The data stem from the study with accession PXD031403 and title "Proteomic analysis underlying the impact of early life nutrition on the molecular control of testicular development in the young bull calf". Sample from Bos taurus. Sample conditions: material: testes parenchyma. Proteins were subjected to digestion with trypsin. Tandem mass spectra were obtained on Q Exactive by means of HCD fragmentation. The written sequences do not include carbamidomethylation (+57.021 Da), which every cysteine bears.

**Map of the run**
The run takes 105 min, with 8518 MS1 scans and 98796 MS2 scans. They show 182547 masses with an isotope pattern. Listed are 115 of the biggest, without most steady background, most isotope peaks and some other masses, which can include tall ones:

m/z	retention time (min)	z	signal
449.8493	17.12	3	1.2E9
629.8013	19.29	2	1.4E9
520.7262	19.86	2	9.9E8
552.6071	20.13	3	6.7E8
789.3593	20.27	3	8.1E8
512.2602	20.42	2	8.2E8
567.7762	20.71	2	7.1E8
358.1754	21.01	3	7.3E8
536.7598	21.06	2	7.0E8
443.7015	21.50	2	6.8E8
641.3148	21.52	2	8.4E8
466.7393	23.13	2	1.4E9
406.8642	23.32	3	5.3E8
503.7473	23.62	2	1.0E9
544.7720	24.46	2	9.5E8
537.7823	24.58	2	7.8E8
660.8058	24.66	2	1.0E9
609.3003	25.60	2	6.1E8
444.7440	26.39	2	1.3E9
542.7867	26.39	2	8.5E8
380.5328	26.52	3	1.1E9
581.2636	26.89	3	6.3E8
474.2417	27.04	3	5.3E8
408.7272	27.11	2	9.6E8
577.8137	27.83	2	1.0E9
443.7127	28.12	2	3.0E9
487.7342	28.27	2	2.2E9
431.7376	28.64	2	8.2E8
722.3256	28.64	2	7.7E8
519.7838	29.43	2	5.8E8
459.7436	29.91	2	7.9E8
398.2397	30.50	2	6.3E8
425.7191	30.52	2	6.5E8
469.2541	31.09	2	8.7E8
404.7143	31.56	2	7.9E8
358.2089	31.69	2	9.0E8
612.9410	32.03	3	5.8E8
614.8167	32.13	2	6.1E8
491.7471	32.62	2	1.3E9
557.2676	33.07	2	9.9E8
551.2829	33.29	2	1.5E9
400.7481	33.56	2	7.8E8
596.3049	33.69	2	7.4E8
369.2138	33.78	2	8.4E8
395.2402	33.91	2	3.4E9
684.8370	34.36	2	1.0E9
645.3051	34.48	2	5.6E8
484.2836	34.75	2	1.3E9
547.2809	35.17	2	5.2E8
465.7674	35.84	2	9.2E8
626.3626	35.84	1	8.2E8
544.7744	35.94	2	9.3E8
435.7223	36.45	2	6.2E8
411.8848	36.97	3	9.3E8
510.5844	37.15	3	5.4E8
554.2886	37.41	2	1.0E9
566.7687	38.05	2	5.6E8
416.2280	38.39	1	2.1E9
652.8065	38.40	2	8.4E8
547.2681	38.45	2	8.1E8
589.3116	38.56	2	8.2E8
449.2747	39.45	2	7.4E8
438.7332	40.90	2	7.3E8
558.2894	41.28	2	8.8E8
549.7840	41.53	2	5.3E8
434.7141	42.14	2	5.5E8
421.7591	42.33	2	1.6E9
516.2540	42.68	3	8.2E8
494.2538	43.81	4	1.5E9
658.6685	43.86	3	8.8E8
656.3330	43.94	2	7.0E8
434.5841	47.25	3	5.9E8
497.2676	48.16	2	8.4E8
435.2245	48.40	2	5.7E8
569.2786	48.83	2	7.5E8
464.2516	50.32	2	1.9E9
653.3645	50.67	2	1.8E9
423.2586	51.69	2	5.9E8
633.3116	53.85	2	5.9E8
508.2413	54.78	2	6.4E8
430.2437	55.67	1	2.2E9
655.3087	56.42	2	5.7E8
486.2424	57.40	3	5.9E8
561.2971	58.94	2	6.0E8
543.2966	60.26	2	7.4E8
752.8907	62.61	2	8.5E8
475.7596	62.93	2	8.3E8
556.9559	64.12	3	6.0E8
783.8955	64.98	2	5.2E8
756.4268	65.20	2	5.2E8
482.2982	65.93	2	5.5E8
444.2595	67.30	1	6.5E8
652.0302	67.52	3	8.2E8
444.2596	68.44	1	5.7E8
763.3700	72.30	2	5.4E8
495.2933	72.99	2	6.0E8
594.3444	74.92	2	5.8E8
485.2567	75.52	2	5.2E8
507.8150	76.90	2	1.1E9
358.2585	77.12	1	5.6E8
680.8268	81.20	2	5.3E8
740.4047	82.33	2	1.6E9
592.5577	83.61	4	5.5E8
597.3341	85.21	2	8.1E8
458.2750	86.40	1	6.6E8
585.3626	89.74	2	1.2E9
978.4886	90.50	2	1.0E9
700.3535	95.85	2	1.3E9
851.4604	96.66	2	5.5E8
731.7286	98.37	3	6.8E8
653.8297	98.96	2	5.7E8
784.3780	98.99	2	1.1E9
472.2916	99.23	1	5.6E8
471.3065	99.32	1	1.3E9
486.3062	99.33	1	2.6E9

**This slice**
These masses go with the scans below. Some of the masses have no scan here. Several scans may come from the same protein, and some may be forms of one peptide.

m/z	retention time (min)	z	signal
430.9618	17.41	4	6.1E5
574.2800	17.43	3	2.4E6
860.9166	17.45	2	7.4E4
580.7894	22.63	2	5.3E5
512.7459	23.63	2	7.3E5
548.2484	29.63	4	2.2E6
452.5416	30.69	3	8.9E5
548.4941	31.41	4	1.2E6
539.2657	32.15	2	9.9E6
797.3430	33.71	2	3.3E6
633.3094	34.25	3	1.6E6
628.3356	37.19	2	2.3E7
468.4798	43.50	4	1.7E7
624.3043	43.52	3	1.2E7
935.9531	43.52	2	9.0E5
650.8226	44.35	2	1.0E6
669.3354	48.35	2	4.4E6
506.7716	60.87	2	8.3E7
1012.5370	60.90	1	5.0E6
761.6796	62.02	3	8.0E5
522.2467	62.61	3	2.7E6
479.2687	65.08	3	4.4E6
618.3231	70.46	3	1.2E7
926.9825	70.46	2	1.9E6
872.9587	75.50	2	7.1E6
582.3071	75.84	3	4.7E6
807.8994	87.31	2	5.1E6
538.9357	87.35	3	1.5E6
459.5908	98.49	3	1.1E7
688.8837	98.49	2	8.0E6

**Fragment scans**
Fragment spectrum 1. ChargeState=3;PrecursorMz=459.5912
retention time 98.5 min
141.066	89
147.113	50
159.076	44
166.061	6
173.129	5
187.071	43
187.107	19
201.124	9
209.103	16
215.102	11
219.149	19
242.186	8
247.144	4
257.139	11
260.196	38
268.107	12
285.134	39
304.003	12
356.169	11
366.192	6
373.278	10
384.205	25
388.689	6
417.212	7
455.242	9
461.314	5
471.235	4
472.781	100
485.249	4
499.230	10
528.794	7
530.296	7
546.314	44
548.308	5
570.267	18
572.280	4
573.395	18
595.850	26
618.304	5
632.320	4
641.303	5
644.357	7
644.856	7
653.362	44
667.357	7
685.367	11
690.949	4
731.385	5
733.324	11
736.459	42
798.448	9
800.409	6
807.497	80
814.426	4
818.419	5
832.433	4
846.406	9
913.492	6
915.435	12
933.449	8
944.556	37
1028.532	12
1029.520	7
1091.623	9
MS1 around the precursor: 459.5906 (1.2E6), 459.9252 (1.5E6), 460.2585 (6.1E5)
Fragment matches: y1 at 147.113; y2 at 260.196; y3 at 373.278; y5 at 573.395; y6 at 736.459; y7 at 807.497; y8 at 944.556; y8 2+ at 472.781; y9 at 1091.623; y9 2+ at 546.314; y10 2+ at 595.850; y11 2+ at 653.362; b2 at 187.071; b5 at 570.267; b6 at 641.303; y2-H2O at 242.186; y11-H2O 2+ at 644.357; a2 at 159.076; internal LS-CO at 173.129; internal DV-CO at 187.107; internal LS at 201.124; internal HA at 209.103; internal DV at 215.102; internal VF-CO at 219.149; internal VF at 247.144; internal FH-CO at 257.139; internal FH at 285.134; internal FHA at 356.169; internal VFH at 384.205; internal VFHA at 455.242; internal HAYL at 485.249; internal DVFH at 499.230; y11-H2O 2+ isotope at 644.856
Matches:
1. ADVFHAYLSLLK: near certain, 99%
From: Cullin-associated NEDD8-dissociated protein 1 (CAND1, A7MBJ5)

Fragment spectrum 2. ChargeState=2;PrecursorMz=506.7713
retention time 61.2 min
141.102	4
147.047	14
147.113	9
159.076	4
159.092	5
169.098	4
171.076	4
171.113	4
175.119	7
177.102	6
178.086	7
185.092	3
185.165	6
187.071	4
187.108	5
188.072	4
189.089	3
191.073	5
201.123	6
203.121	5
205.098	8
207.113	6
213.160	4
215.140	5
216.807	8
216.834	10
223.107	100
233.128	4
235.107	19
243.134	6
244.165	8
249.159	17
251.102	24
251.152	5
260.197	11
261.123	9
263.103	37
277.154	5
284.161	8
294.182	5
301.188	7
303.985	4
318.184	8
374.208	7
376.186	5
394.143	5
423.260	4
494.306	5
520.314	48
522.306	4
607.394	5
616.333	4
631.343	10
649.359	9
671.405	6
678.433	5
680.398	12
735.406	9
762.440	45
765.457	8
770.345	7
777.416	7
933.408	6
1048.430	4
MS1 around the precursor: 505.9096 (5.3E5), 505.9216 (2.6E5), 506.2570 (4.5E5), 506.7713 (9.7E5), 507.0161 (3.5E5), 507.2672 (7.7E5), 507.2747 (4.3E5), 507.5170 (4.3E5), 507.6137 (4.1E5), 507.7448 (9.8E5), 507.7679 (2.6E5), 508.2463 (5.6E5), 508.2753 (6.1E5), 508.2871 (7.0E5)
Fragment matches: y1 at 147.113; y2 at 260.197; y3 at 423.260; y4 at 520.314; y5 at 649.359; y6 at 762.440; b2 at 251.102; y5-H2O at 631.343; a2 at 223.107; internal LE-CO at 215.140; internal PY-CO at 233.128; internal LE at 243.134; internal YL-CO at 249.159; internal PY at 261.123; internal YL at 277.154; internal PYL at 374.208
Matches:
1. SYLEPYLK: near certain, 99%
From: Cytochrome b-c1 complex subunit 7 (UQCRB, P00129)
Likely interfering peptide: VDYPRNESGEISAIIHPK [z=4] - y2 at 244.165; y4 at 494.306; y5 at 607.394; y6 at 678.433; y7 at 765.457

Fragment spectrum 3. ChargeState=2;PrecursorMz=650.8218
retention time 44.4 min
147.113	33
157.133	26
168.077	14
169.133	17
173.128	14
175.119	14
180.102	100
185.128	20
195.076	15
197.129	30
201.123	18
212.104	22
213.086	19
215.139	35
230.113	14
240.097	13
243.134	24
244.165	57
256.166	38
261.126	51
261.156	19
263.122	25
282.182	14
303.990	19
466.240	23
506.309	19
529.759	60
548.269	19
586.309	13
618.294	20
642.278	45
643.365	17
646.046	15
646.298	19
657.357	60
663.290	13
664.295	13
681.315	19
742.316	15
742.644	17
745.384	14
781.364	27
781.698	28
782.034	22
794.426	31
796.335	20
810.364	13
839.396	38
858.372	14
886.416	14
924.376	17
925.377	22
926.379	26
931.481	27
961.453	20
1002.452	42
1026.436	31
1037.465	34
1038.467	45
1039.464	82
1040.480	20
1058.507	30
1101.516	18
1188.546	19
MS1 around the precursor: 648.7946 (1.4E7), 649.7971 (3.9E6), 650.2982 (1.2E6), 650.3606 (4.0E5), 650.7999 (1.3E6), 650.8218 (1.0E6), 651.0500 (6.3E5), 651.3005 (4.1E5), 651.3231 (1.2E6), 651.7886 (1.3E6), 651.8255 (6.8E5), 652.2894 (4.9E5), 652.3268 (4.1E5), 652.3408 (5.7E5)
Fragment matches: y1 at 175.119; y7 at 745.384; y9 at 961.453; y10 at 1058.507; y10 2+ at 529.759; b2 at 243.134; a2 at 215.139
Matches:
1. ELPSEEVEAAAR: very likely, 90%
From: Nucleoprotein TPR (TPR, A0AAA9T4R9)
Likely interfering peptide: ISVYYNEATGGK [z=2] - y1 at 147.113; b2 at 201.123; y3 at 261.156; y9 at 1002.452; y10 at 1101.516; y11 at 1188.546

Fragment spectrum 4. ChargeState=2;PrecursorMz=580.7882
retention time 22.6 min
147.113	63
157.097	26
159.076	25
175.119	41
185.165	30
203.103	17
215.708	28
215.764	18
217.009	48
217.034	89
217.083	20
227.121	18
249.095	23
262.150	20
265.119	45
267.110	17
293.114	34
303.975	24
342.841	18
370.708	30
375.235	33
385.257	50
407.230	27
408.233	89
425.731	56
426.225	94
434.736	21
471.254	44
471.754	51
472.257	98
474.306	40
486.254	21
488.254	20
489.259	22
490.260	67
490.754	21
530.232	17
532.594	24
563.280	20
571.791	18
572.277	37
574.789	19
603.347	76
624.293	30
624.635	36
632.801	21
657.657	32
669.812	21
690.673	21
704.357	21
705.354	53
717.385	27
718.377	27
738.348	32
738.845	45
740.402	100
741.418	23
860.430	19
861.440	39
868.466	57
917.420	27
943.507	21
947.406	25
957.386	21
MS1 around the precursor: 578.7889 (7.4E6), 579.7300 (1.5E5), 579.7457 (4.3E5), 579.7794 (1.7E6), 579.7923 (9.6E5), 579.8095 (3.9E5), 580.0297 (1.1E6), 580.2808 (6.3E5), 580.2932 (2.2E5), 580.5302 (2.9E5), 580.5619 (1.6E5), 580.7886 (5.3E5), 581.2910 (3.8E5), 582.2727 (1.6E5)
Fragment matches: y1 at 175.119; y2 at 262.150; y3 at 375.235; y4 at 474.306; y5 at 603.347; y6 at 740.402; y6 2+ at 370.708; y7 at 868.466; y7 2+ at 434.736; b2 at 293.114; y7-H2O 2+ at 425.731; y7-NH3 2+ at 426.225; a2 at 265.119; precursor-NH3 2+ at 572.277
Matches:
1. YEQHEVLSR: near certain, 99%
From: Drebrin-like protein (DBNL, A6H7G2)

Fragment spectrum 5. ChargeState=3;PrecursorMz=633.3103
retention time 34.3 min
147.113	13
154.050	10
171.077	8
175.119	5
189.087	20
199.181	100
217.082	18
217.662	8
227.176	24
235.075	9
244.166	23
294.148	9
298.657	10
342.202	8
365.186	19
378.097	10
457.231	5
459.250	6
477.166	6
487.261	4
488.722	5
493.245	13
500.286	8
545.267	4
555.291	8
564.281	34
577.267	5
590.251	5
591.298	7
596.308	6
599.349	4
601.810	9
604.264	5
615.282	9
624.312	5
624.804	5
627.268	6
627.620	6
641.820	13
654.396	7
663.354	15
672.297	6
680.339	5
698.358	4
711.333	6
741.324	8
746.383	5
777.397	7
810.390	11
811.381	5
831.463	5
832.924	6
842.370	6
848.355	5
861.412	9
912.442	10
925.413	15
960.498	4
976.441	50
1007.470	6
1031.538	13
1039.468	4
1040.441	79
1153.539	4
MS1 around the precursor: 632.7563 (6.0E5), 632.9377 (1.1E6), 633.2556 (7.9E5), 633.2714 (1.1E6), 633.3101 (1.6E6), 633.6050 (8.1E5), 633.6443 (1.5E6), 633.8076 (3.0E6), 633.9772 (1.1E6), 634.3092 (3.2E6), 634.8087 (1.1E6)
Fragment matches: y1 at 147.113; y2 at 244.166; y11 2+ at 591.298; y12 2+ at 641.820; y13 2+ at 698.358; y15 2+ at 777.397; b2 at 217.082; a2 at 189.087
Matches:
1. SEQGTLTSSESHPEAIPK: very likely, 90%
From: DLG associated protein 4 (DLGAP4, A0A3Q1NE17)
Likely interfering peptide: LIDDM(ox)VAQAM(ox)K [z=2] - b2 at 227.176; y2 at 294.148; b3 at 342.202; y3 at 365.186; b4 at 457.231; y4 at 493.245; y5 at 564.281; b5 at 604.264; y6 at 663.354; y7 at 810.390; y8 at 925.413; y9 at 1040.441

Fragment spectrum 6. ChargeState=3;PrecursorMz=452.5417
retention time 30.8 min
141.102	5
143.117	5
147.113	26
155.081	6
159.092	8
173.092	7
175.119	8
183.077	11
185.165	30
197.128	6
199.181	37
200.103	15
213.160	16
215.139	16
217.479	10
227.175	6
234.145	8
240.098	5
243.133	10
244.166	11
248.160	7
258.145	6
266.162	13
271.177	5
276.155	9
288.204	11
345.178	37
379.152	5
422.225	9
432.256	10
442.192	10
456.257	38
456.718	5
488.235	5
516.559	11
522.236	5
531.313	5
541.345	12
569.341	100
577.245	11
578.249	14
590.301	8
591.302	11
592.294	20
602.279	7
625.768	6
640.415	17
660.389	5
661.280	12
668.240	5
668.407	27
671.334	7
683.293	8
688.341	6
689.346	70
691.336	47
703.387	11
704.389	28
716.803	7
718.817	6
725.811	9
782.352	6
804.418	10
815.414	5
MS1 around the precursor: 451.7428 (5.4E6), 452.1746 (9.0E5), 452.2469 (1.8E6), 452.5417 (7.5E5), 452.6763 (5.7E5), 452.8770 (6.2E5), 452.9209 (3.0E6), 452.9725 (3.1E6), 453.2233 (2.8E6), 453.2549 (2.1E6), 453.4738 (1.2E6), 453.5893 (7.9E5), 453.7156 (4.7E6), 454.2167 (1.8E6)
Fragment matches: y1 at 147.113; y5 at 683.293; y7 2+ at 456.718; b2-H2O at 240.098; imm W at 159.092
Matches:
1. EQWTKYEEDK: very likely, 90%
From: Cytochrome b-c1 complex subunit 7 (UQCRB, P00129)

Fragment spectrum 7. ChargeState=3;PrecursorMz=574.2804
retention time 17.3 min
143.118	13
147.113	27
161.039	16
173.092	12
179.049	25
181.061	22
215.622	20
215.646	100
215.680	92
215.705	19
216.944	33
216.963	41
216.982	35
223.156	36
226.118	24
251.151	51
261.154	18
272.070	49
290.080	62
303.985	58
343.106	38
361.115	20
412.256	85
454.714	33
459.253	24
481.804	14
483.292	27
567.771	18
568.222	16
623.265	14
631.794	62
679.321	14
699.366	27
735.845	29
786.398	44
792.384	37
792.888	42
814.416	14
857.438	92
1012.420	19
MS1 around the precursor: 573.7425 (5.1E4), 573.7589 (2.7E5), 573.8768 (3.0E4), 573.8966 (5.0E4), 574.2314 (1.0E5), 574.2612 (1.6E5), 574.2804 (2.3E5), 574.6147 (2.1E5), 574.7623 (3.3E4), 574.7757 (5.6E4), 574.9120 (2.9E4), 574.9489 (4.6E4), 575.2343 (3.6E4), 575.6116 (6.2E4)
Fragment matches: y1 at 147.113; y2 at 261.154; y4 at 459.253; y12 2+ at 735.845; y13 2+ at 792.384; b2 at 251.151; b7 2+ at 454.714; b10 2+ at 631.794; y3-NH3 2+ at 173.092; a2 at 223.156; y13 2+ isotope at 792.888
Matches:
1. HLEQRDEPQEPTNK: very likely, 90%
From: Nucleoprotein TPR (TPR, A0AAA9T4R9)

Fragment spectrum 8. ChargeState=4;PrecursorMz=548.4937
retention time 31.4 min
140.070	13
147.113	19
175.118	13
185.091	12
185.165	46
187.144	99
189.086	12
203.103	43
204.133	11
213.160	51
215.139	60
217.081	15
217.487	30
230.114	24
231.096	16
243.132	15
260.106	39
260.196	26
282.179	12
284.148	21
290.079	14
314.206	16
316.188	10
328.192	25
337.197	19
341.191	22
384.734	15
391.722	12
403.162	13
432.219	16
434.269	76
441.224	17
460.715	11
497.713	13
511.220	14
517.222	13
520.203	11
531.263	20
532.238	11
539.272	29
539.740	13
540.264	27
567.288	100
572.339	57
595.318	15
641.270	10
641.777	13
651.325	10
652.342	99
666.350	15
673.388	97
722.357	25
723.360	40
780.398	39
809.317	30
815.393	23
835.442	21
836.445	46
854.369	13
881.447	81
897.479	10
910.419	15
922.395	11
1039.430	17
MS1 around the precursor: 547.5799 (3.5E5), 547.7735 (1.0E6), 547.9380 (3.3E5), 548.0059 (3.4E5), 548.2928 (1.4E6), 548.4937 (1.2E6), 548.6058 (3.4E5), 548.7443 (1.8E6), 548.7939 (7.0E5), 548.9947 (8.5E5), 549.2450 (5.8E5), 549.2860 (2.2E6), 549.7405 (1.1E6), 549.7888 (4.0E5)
Fragment matches: y1 at 147.113; y2 at 204.133; y3 at 341.191; y5 at 567.288; y5 2+ at 284.148; y6 at 666.350; y8 at 910.419; b2 at 231.096; b10 2+ at 520.203; b12 2+ at 641.270; y9-H2O 2+ at 511.220; a2 at 203.103; b12 2+ isotope at 641.777
Matches:
1. TEN(deam)GAHQDNALEEDVPEHGK: likely, 65%
2. TENGAHQDN(deam)ALEEDVPEHGK: long shot, 10%
From: Putative E3 ubiquitin-protein ligase UBR7 (UBR7, A3KMX6), if the peptide is right

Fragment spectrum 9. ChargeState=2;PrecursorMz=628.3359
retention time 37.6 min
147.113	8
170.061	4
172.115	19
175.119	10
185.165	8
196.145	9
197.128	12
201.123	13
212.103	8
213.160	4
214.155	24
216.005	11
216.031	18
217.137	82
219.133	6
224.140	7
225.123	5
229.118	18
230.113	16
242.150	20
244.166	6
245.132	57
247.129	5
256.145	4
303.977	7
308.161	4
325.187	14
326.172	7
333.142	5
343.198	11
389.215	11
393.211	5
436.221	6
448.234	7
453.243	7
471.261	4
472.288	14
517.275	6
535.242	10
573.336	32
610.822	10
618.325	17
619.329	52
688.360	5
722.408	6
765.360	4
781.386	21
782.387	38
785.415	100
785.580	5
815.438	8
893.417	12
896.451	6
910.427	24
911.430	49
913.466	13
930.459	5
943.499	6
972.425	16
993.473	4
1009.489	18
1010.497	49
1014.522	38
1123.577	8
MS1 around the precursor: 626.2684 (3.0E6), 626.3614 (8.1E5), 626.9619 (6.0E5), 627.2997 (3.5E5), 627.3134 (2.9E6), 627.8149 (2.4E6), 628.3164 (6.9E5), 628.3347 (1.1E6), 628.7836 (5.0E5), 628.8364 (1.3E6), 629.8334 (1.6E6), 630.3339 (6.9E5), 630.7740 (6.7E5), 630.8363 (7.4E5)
Fragment matches: y1 at 175.119; y4 at 472.288; y5 at 573.336; y6 at 688.360; y7 at 785.415; y7 2+ at 393.211; y8 at 913.466; y9 at 1014.522; b2 at 242.150; b3 at 343.198; b4 at 471.261; y8-NH3 at 896.451; y8-H2O 2+ at 448.234; b2-H2O at 224.140; b2-NH3 at 225.123; b3-H2O at 325.187; b3-NH3 at 326.172; b4-H2O at 453.243; a2 at 214.155; precursor-H2O 2+ at 619.329
Matches:
1. QLTQPDTPISR: near certain, 99%
From: Drebrin-like protein (DBNL, A6H7G2)
Likely interfering peptide: MLVEYTQNQK [z=2] - y1 at 147.113; b2 at 245.132; y3 at 389.215; y4 at 517.275; y5 at 618.325; y6 at 781.386; y7 at 910.427; y8 at 1009.489

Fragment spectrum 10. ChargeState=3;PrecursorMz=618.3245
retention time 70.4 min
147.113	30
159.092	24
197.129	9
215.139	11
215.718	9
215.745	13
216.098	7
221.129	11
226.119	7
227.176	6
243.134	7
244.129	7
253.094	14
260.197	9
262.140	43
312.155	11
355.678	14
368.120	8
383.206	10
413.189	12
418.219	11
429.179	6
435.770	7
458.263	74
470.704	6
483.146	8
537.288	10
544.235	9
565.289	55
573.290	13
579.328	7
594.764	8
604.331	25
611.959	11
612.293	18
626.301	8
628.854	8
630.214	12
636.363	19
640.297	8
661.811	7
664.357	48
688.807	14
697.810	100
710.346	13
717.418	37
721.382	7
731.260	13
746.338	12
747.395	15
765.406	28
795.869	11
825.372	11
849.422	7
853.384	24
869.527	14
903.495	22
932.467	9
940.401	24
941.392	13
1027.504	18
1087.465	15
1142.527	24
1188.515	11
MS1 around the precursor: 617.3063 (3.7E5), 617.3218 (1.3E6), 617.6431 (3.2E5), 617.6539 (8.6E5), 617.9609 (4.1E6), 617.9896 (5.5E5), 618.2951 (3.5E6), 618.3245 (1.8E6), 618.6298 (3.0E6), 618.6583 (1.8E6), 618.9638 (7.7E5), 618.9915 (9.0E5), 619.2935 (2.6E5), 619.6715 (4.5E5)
Fragment matches: y1 at 147.113; y2 at 260.197; y5 at 604.331; y6 at 717.418; y7 at 903.495; b2 at 243.134; b7 at 849.422; b8-H2O at 932.467; a2 at 215.139; imm W at 159.092
Matches:
1. ELLHNQNTWLNTELK: near certain, 99%
From: Nucleoprotein TPR (TPR, A0AAA9T4R9)

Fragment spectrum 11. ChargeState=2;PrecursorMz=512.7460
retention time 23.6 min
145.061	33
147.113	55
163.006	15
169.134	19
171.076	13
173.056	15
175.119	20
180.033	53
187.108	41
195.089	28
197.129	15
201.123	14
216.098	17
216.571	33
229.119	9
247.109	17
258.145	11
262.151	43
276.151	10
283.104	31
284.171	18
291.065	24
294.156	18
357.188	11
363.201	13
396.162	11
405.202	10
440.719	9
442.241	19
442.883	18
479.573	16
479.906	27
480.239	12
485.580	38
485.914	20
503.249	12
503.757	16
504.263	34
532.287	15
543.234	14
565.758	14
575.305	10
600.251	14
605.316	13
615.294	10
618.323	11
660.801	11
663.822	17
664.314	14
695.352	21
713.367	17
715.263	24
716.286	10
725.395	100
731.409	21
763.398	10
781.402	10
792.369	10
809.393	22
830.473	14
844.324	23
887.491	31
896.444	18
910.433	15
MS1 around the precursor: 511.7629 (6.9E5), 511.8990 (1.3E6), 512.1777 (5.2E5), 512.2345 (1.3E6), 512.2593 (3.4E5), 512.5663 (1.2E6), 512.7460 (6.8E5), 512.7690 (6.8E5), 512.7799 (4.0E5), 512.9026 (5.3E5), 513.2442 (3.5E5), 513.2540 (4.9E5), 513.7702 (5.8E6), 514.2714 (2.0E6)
Fragment matches: y1 at 147.113; y2 at 284.171; y4 at 532.287; y5 at 695.352; y6 at 809.393; y6 2+ at 405.202; y7 2+ at 440.719; b2 at 145.061; b3 at 216.098; y6-NH3 at 792.369
Matches:
1. SGANYTFHK: near certain, 99%
From: Drebrin-like protein (DBNL, A6H7G2)

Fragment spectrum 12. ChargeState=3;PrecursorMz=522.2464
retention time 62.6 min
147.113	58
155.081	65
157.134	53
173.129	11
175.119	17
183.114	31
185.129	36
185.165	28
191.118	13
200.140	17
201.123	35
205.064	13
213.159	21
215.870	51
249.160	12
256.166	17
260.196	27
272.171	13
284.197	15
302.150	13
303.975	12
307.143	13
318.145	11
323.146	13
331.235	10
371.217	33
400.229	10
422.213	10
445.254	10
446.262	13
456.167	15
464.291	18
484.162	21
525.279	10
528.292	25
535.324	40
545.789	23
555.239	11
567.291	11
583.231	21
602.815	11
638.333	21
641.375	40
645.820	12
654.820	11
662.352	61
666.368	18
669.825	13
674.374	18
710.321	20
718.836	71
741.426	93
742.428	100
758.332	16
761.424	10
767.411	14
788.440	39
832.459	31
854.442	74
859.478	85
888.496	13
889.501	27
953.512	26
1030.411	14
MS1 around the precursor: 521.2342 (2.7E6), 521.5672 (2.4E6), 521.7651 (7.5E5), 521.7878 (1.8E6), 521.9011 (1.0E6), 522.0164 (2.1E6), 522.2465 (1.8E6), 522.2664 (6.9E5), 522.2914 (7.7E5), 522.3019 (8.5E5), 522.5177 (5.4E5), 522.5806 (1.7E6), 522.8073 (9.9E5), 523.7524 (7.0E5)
Fragment matches: y1 at 147.113; y2 at 260.196; y4 at 464.291; y5 at 535.324; y6 at 666.368; y7 at 767.411; y8 at 854.442; y9 at 953.512; y10 2+ at 545.789; y13 2+ at 718.836; b10 at 1030.411; y13-NH3 2+ at 710.321; internal CAN(deam)H at 484.162
Matches:
1. GACAN(deam)HVSTMAGFLK: very likely, 90%
From: Drebrin-like protein (DBNL, A6H7G2)

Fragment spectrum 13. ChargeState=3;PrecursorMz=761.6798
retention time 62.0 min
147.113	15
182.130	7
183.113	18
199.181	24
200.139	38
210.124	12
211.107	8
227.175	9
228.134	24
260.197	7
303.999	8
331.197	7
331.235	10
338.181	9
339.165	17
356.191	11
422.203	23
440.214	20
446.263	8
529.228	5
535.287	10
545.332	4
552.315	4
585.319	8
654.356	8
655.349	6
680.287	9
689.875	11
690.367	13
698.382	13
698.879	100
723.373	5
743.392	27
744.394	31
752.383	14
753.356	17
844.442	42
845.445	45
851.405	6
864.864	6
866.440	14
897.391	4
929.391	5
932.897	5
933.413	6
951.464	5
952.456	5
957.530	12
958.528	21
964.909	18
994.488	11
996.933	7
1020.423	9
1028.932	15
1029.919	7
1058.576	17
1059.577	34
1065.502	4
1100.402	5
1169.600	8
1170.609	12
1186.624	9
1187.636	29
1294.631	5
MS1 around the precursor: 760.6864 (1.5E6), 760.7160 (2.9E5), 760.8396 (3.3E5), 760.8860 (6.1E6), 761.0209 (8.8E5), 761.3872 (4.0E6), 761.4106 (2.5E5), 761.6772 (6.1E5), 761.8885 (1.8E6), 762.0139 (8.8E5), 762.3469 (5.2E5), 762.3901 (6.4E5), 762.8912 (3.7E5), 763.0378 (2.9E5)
Fragment matches: y1 at 147.113; y8 at 1100.402; y13 2+ at 864.864; y14 2+ at 929.391; y15 2+ at 964.909; y16 2+ at 1028.932; b2 at 227.175; y14-CH4SO 2+ at 897.391; y16-CH4SO 2+ at 996.933; y16-NH3 2+ at 1020.423; a2 at 199.181
Matches:
1. LLQAETERLEGWCCQM(ox)DK: very likely, 90%
From: DLG associated protein 4 (DLGAP4, A0A3Q1NE17)

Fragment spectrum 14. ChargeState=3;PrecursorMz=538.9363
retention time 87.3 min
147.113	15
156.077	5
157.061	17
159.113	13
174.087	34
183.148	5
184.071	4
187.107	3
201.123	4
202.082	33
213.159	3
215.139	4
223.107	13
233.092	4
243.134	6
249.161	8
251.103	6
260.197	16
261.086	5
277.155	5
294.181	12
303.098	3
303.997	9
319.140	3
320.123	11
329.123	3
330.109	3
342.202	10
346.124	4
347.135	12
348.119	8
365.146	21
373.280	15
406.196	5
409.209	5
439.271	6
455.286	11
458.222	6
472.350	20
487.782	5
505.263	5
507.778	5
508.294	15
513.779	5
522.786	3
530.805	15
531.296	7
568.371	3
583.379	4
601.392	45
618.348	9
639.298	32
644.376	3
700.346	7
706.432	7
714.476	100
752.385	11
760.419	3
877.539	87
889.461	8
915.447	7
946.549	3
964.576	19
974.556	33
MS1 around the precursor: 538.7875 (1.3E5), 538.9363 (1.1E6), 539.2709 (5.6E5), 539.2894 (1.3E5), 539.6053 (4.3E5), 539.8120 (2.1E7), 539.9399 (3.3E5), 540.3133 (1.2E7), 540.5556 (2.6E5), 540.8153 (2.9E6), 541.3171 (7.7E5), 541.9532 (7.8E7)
Fragment matches: y1 at 147.113; y2 at 294.181; y3 at 409.209; y5 at 639.298; y6 at 752.385; y7 at 915.447; b2 at 201.123; b4 at 458.222; b6 at 700.346; y2-NH3 at 277.155
Matches:
1. LSQELEYITEDFK: very likely, 90%
From: Nucleoprotein TPR (TPR, A0AAA9T4R9)
Likely interfering peptide: NSYLEVLLK [z=2] - b2 at 202.082; y2 at 260.197; b3 at 365.146; y3 at 373.280; y4 at 472.350; y5 at 601.392; y6 at 714.476; y7 at 877.539; y8 at 964.576

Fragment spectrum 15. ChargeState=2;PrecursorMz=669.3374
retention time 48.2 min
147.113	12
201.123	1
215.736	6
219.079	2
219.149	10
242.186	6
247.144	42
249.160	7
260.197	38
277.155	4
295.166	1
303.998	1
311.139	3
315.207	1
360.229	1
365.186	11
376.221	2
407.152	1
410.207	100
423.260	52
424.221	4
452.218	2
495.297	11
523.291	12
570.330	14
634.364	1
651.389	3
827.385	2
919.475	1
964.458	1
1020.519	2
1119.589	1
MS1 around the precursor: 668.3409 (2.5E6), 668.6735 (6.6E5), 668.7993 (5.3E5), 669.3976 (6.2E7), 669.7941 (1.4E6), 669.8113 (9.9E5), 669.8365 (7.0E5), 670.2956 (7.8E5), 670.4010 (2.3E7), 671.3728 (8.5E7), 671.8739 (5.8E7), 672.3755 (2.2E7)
Fragment matches: y1 at 147.113; y8 at 919.475; y9 at 1020.519; y10 at 1119.589; b2 at 219.079
Matches:
1. AM(ox)VTSLEESLNK: very likely, 90%
From: Nucleoprotein TPR (TPR, A0AAA9T4R9)

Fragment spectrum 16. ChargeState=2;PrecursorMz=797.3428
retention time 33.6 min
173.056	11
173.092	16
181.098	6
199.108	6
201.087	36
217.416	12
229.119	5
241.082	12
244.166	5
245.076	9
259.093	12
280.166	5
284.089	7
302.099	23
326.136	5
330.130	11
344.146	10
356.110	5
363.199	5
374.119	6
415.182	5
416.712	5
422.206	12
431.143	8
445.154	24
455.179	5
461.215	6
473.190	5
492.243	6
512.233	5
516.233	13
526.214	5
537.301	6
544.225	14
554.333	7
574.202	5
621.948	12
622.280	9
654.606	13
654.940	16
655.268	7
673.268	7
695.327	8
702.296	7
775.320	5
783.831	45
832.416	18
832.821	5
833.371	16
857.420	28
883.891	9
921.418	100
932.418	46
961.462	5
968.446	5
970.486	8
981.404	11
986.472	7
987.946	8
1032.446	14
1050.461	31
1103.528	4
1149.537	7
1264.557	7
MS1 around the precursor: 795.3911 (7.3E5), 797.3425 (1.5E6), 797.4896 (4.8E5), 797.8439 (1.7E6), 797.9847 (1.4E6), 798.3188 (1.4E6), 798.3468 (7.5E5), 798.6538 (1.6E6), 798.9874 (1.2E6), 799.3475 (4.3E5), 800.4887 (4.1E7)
Fragment matches: y3 at 422.206; y5 at 695.327; y7 at 921.418; y7 2+ at 461.215; y8 at 1050.461; y9 at 1149.537; y10 at 1264.557; b2 at 201.087; b3 at 330.130; b4 at 445.154; b5 at 544.225; b6 at 673.268; y7-CH4SO at 857.420; y8-H2O at 1032.446; b5-H2O at 526.214; a2 at 173.092; a5 at 516.233; internal EDV-H2O at 326.136; internal EDV at 344.146; internal EED-H2O at 356.110; internal EED at 374.119; internal EEDV at 473.190
Matches:
1. AEEDVEPECIM(ox)QK: near certain, 99%
From: Drebrin-like protein (DBNL, A6H7G2)

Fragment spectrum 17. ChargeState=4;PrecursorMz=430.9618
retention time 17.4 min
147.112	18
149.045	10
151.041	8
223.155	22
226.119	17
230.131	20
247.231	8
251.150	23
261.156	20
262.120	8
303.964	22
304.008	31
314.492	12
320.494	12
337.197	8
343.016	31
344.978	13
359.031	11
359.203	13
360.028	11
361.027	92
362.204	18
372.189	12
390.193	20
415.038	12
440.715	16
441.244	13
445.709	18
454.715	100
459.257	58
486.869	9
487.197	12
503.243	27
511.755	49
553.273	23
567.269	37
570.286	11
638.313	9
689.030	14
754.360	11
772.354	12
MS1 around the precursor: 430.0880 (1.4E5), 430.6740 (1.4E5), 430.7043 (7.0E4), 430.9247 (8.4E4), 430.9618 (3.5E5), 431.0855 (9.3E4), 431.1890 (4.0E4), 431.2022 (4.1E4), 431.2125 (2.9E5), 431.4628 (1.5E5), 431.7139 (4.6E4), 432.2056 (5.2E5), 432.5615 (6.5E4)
Same neutral mass as scan 7, in a different charge state and at about the same time. Shared peaks include scan 7's b2, b7 2+, y1, y2 and y4.
Fragment matches: y1 at 147.112; y2 at 261.156; y3 at 362.204; y4 at 459.257; y4 2+ at 230.131; b2 at 251.150; b6 2+ at 390.193; b7 2+ at 454.715; b8 2+ at 503.243; b9 2+ at 567.269; y4-H2O at 441.244; y5-H2O at 570.286; b7-H2O 2+ at 445.709; a2 at 223.155; internal PQ at 226.119
Matches:
1. HLEQRDEPQEPTNK: near certain, 99%
From: Nucleoprotein TPR (TPR, A0AAA9T4R9)

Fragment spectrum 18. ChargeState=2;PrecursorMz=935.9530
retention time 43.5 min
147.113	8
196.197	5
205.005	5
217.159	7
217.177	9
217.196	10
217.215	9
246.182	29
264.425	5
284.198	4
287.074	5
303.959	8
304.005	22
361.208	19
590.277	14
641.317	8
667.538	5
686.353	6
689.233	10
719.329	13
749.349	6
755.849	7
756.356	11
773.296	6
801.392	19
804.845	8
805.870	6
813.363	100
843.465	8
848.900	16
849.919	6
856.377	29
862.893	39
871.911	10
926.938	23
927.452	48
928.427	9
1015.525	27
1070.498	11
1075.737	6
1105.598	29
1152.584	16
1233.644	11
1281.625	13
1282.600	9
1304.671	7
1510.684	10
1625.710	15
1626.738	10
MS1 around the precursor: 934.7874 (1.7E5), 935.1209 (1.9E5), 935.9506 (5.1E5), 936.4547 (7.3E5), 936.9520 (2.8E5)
Fragment matches: y1 at 147.113; y2 at 246.182; y3 at 361.208; y5 at 590.277; y6 at 719.329; y7 at 856.377; y9 at 1070.498; b3 at 284.198; b6 at 686.353; b7 at 801.392; b9 at 1015.525; b10 at 1152.584; b11 at 1281.625; b11 2+ at 641.317; b13 at 1510.684; b13 2+ at 755.849; b14 at 1625.710; b14 2+ at 813.363; b15 2+ at 862.893; b14-NH3 2+ at 804.845; precursor-H2O 2+ at 926.938; precursor-NH3 2+ at 927.452; b13 2+ isotope at 756.356
Matches:
1. LGLMRDDTIHENDDVK: near certain, 99%
From: Cytochrome b-c1 complex subunit 7 (UQCRB, P00129)

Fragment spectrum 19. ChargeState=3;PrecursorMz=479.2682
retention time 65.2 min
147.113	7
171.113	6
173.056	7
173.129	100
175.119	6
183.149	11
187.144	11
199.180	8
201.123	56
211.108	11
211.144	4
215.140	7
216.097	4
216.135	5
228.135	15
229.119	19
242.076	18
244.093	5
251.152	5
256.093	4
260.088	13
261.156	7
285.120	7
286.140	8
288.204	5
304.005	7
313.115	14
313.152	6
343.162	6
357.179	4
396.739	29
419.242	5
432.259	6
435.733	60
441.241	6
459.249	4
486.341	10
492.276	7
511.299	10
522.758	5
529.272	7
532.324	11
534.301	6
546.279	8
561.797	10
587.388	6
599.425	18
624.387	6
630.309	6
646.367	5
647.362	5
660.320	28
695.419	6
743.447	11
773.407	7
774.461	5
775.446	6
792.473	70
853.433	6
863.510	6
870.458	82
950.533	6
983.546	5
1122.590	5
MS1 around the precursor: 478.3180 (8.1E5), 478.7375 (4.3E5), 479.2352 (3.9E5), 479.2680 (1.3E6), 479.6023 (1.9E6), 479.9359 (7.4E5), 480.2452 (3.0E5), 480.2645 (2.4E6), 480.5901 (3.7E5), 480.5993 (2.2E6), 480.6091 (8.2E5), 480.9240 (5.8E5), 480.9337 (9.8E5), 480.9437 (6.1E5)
Fragment matches: y1 at 147.113; y2 at 261.156; y4 at 511.299; y5 at 624.387; y6 at 695.419; y7 at 792.473; y7 2+ at 396.739; y8 at 863.510; y8 2+ at 432.259; y9 at 950.533; y11 at 1122.590; y11 2+ at 561.797; b2 at 201.123; y7-NH3 at 775.446; a2 at 173.129; internal GDS-H2O at 242.076; internal GDS at 260.088; internal LGD at 286.140; internal PALH at 419.242; internal PALHL at 532.324; internal PALHLN at 646.367
Matches:
1. SLLGDSAPALHLNK: near certain, 99%
From: Arf-GAP domain and FG repeat-containing protein 1 (AGFG1, Q2TA45)
Likely interfering peptide: VQDIIPINSHFR [z=3] - y1 at 175.119; b2 at 228.135; b3 at 343.162; y3 at 459.249; y4 at 546.279; y5 at 660.320; y6 at 773.407; y7 at 870.458; y8 at 983.546

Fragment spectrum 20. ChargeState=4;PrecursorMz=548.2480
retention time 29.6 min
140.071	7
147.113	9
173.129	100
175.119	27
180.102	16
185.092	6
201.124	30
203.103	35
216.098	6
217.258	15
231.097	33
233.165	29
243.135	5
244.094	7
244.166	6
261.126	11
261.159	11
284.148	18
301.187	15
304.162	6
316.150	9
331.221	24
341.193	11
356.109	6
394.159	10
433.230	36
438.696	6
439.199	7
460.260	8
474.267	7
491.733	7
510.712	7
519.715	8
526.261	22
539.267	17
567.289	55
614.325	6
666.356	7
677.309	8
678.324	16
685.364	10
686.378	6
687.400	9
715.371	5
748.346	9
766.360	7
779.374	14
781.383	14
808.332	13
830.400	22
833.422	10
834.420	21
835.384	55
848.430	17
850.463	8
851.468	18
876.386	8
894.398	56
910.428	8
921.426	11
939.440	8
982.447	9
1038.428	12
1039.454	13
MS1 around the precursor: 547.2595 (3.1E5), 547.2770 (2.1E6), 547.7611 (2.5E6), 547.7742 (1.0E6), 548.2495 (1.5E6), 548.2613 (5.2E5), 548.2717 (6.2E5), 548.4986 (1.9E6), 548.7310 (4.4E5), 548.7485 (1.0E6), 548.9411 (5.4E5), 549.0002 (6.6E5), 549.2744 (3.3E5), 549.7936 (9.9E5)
Fragment matches: y1 at 147.113; y3 at 341.193; y5 at 567.289; y5 2+ at 284.148; y6 at 666.356; y7 at 781.383; y8 at 910.428; b2 at 231.097; b10 at 1038.428; b10 2+ at 519.715; b10-H2O 2+ at 510.712; a2 at 203.103
Matches:
1. TENGAHQDNALEEDVPEHGK: very likely, 90%
From: Putative E3 ubiquitin-protein ligase UBR7 (UBR7, A3KMX6)

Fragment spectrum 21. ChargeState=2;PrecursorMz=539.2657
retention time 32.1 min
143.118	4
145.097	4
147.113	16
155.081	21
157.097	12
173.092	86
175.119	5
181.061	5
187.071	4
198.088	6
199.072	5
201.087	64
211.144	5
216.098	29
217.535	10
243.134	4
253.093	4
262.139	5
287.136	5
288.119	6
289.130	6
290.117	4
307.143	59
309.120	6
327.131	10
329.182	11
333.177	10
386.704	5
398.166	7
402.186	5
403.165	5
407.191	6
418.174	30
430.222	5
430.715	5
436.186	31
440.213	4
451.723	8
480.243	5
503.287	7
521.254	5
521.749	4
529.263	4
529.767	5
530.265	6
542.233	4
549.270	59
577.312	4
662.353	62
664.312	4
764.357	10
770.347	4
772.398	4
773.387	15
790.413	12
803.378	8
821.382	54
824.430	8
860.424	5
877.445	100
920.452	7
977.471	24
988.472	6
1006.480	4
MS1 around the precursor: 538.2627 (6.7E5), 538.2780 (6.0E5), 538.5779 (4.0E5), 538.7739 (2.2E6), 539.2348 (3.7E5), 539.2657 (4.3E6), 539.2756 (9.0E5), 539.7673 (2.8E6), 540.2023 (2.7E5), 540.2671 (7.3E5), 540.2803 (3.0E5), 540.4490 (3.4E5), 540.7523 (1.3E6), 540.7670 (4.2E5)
Fragment matches: y1 at 147.113; y2 at 307.143; y3 at 436.186; y4 at 549.270; y5 at 662.353; y6 at 790.413; y7 at 877.445; y8 at 1006.480; b2 at 201.087; b3 at 288.119; b5 at 529.263; y2-NH3 at 290.117; y3-H2O at 418.174; y6-H2O at 772.398; y6-NH3 at 773.387; y6-H2O 2+ at 386.704; y7-NH3 at 860.424; y7-H2O 2+ at 430.222; y7-NH3 2+ at 430.715; y8-H2O at 988.472; b4-H2O at 398.166; a2 at 173.092; precursor-H2O 2+ at 530.265; internal SQ-H2O at 198.088; internal SQ at 216.098; internal LE at 243.134; internal SQL at 329.182; internal LEC at 403.165
Matches:
1. AESQLLECK: near certain, 99%
From: Nucleoprotein TPR (TPR, A0AAA9T4R9)

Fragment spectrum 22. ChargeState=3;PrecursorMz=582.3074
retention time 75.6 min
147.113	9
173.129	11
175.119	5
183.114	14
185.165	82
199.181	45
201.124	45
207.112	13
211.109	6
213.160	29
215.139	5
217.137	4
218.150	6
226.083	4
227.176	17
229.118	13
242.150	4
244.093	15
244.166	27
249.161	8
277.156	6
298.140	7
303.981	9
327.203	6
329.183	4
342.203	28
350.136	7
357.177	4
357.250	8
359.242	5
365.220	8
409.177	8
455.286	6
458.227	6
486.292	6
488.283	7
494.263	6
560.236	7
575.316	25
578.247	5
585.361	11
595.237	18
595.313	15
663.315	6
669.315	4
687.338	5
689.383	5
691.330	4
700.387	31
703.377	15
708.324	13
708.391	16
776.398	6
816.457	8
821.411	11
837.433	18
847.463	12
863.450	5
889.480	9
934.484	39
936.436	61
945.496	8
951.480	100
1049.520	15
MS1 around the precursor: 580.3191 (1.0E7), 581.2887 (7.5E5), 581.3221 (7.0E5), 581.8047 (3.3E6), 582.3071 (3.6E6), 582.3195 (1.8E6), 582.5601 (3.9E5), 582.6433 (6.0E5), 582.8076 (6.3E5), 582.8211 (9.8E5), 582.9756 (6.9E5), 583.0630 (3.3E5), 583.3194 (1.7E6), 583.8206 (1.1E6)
Fragment matches: y1 at 175.119; y3 at 359.242; y4 at 488.283; y5 at 575.316; y6 at 703.377; y7 at 816.457; y8 at 945.496; b2 at 201.124; b3 at 329.183; b4 at 458.227; b6 at 687.338; b2-H2O at 183.114; b6-H2O at 669.315; a2 at 173.129
Matches:
1. SLQEQTLELQSELAR: near certain, 99%
From: Nucleoprotein TPR (TPR, A0AAA9T4R9)
Likely interfering peptide: EVSFDVELPK [z=2] - y1 at 147.113; b2 at 229.118; y2 at 244.166; y3 at 357.250; y4 at 486.292; b5 at 578.247; y5 at 585.361; y6 at 700.387; y7 at 847.463; y8 at 934.484

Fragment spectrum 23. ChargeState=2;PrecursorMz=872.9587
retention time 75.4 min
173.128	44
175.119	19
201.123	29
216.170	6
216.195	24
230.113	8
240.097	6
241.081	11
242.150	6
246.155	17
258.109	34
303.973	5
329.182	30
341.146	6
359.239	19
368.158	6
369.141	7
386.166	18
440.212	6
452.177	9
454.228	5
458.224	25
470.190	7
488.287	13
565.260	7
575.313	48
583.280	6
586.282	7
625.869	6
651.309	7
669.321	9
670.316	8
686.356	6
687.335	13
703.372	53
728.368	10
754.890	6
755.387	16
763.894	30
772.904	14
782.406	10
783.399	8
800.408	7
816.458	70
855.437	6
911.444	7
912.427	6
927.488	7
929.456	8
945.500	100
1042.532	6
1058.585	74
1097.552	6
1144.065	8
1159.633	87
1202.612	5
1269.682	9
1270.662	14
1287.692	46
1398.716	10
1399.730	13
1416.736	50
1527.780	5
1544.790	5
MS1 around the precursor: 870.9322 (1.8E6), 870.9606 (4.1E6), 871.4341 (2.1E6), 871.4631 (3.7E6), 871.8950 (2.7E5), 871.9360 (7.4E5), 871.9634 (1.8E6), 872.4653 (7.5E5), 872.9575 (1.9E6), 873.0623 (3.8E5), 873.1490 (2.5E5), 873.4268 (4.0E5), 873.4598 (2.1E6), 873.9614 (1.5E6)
Same neutral mass as scan 22, at another charge and at about the same time. The peaks in common include that scan's b6, y1, y3, y4, y5, y6, y7 and y8.
Fragment matches: y1 at 175.119; y2 at 246.155; y3 at 359.239; y4 at 488.287; y5 at 575.313; y6 at 703.372; y7 at 816.458; y8 at 945.500; y9 at 1058.585; y10 at 1159.633; y11 at 1287.692; y12 at 1416.736; y13 at 1544.790; y13 2+ at 772.904; b2 at 201.123; b3 at 329.182; b4 at 458.224; b5 at 586.282; b6 at 687.335; b7 at 800.408; b8 at 929.456; b9 at 1042.532; y8-H2O at 927.488; y11-H2O at 1269.682; y11-NH3 at 1270.662; y12-H2O at 1398.716; y13-H2O 2+ at 763.894; b4-H2O at 440.212; b6-H2O at 669.321; b7-H2O at 782.406; b8-H2O at 911.444; b8-NH3 at 912.427; a2 at 173.128; internal QT at 230.113; internal QE-H2O at 240.097; internal LQ at 242.150; internal QE at 258.109; internal QEQ-H2O at 368.158; internal QEQ at 386.166; y12-H2O isotope at 1399.730
Matches:
1. SLQEQTLELQSELAR: near certain, 99%
From: Nucleoprotein TPR (TPR, A0AAA9T4R9)

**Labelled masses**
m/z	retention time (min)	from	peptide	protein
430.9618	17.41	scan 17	HLEQRDEPQEPTNK	TPR
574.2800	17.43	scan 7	HLEQRDEPQEPTNK	TPR
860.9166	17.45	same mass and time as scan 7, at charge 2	HLEQRDEPQEPTNK	TPR
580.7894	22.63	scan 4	YEQHEVLSR	DBNL
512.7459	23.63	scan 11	SGANYTFHK	DBNL
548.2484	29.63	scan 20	TENGAHQDNALEEDVPEHGK	UBR7
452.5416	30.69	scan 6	EQWTKYEEDK	UQCRB
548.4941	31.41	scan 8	TEN(deam)GAHQDNALEEDVPEHGK (uncertain)	UBR7, if the peptide is right
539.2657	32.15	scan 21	AESQLLECK	TPR
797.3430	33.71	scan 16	AEEDVEPECIM(ox)QK	DBNL
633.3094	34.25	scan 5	SEQGTLTSSESHPEAIPK	DLGAP4
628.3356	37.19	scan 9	QLTQPDTPISR	DBNL
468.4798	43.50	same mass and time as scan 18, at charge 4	LGLMRDDTIHENDDVK	UQCRB
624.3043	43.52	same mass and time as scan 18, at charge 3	LGLMRDDTIHENDDVK	UQCRB
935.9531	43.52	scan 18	LGLMRDDTIHENDDVK	UQCRB
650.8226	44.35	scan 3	ELPSEEVEAAAR	TPR
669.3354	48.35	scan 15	AM(ox)VTSLEESLNK	TPR
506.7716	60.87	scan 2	SYLEPYLK	UQCRB
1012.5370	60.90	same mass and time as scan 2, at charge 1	SYLEPYLK	UQCRB
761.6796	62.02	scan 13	LLQAETERLEGWCCQM(ox)DK	DLGAP4
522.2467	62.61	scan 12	GACAN(deam)HVSTMAGFLK	DBNL
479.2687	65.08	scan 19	SLLGDSAPALHLNK	AGFG1
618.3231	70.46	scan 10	ELLHNQNTWLNTELK	TPR
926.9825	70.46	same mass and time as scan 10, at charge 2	ELLHNQNTWLNTELK	TPR
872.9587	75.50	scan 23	SLQEQTLELQSELAR	TPR
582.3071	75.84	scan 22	SLQEQTLELQSELAR	TPR
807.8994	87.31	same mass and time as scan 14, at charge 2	LSQELEYITEDFK	TPR
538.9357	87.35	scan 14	LSQELEYITEDFK	TPR
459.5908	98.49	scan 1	ADVFHAYLSLLK	CAND1
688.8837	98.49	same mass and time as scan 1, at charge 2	ADVFHAYLSLLK	CAND1

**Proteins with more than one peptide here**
- Scans 2, 6 and 18: 3 peptides of Cytochrome b-c1 complex subunit 7 (UQCRB, P00129). These scans cover residues 30-45 and 79-96 of its 111 residues.
- Scans 3, 7, 10, 14, 15, 17, 21, 22 and 23: 7 peptides of Nucleoprotein TPR (TPR, A0AAA9T4R9). These scans cover residues 37-48, 210-222, 264-278, 1041-1052, 1194-1202, 1587-1601 and 1698-1711 of its 2436 residues.
- Scans 4, 9, 11, 12 and 16: 5 peptides of Drebrin-like protein (DBNL, A6H7G2). These scans cover residues 95-109, 119-131, 136-144, 237-245 and 286-296 of its 423 residues.
- Scans 5 and 13: 2 peptides of DLG associated protein 4 (DLGAP4, A0A3Q1NE17). These scans cover residues 644-661 and 810-827 of its 992 residues.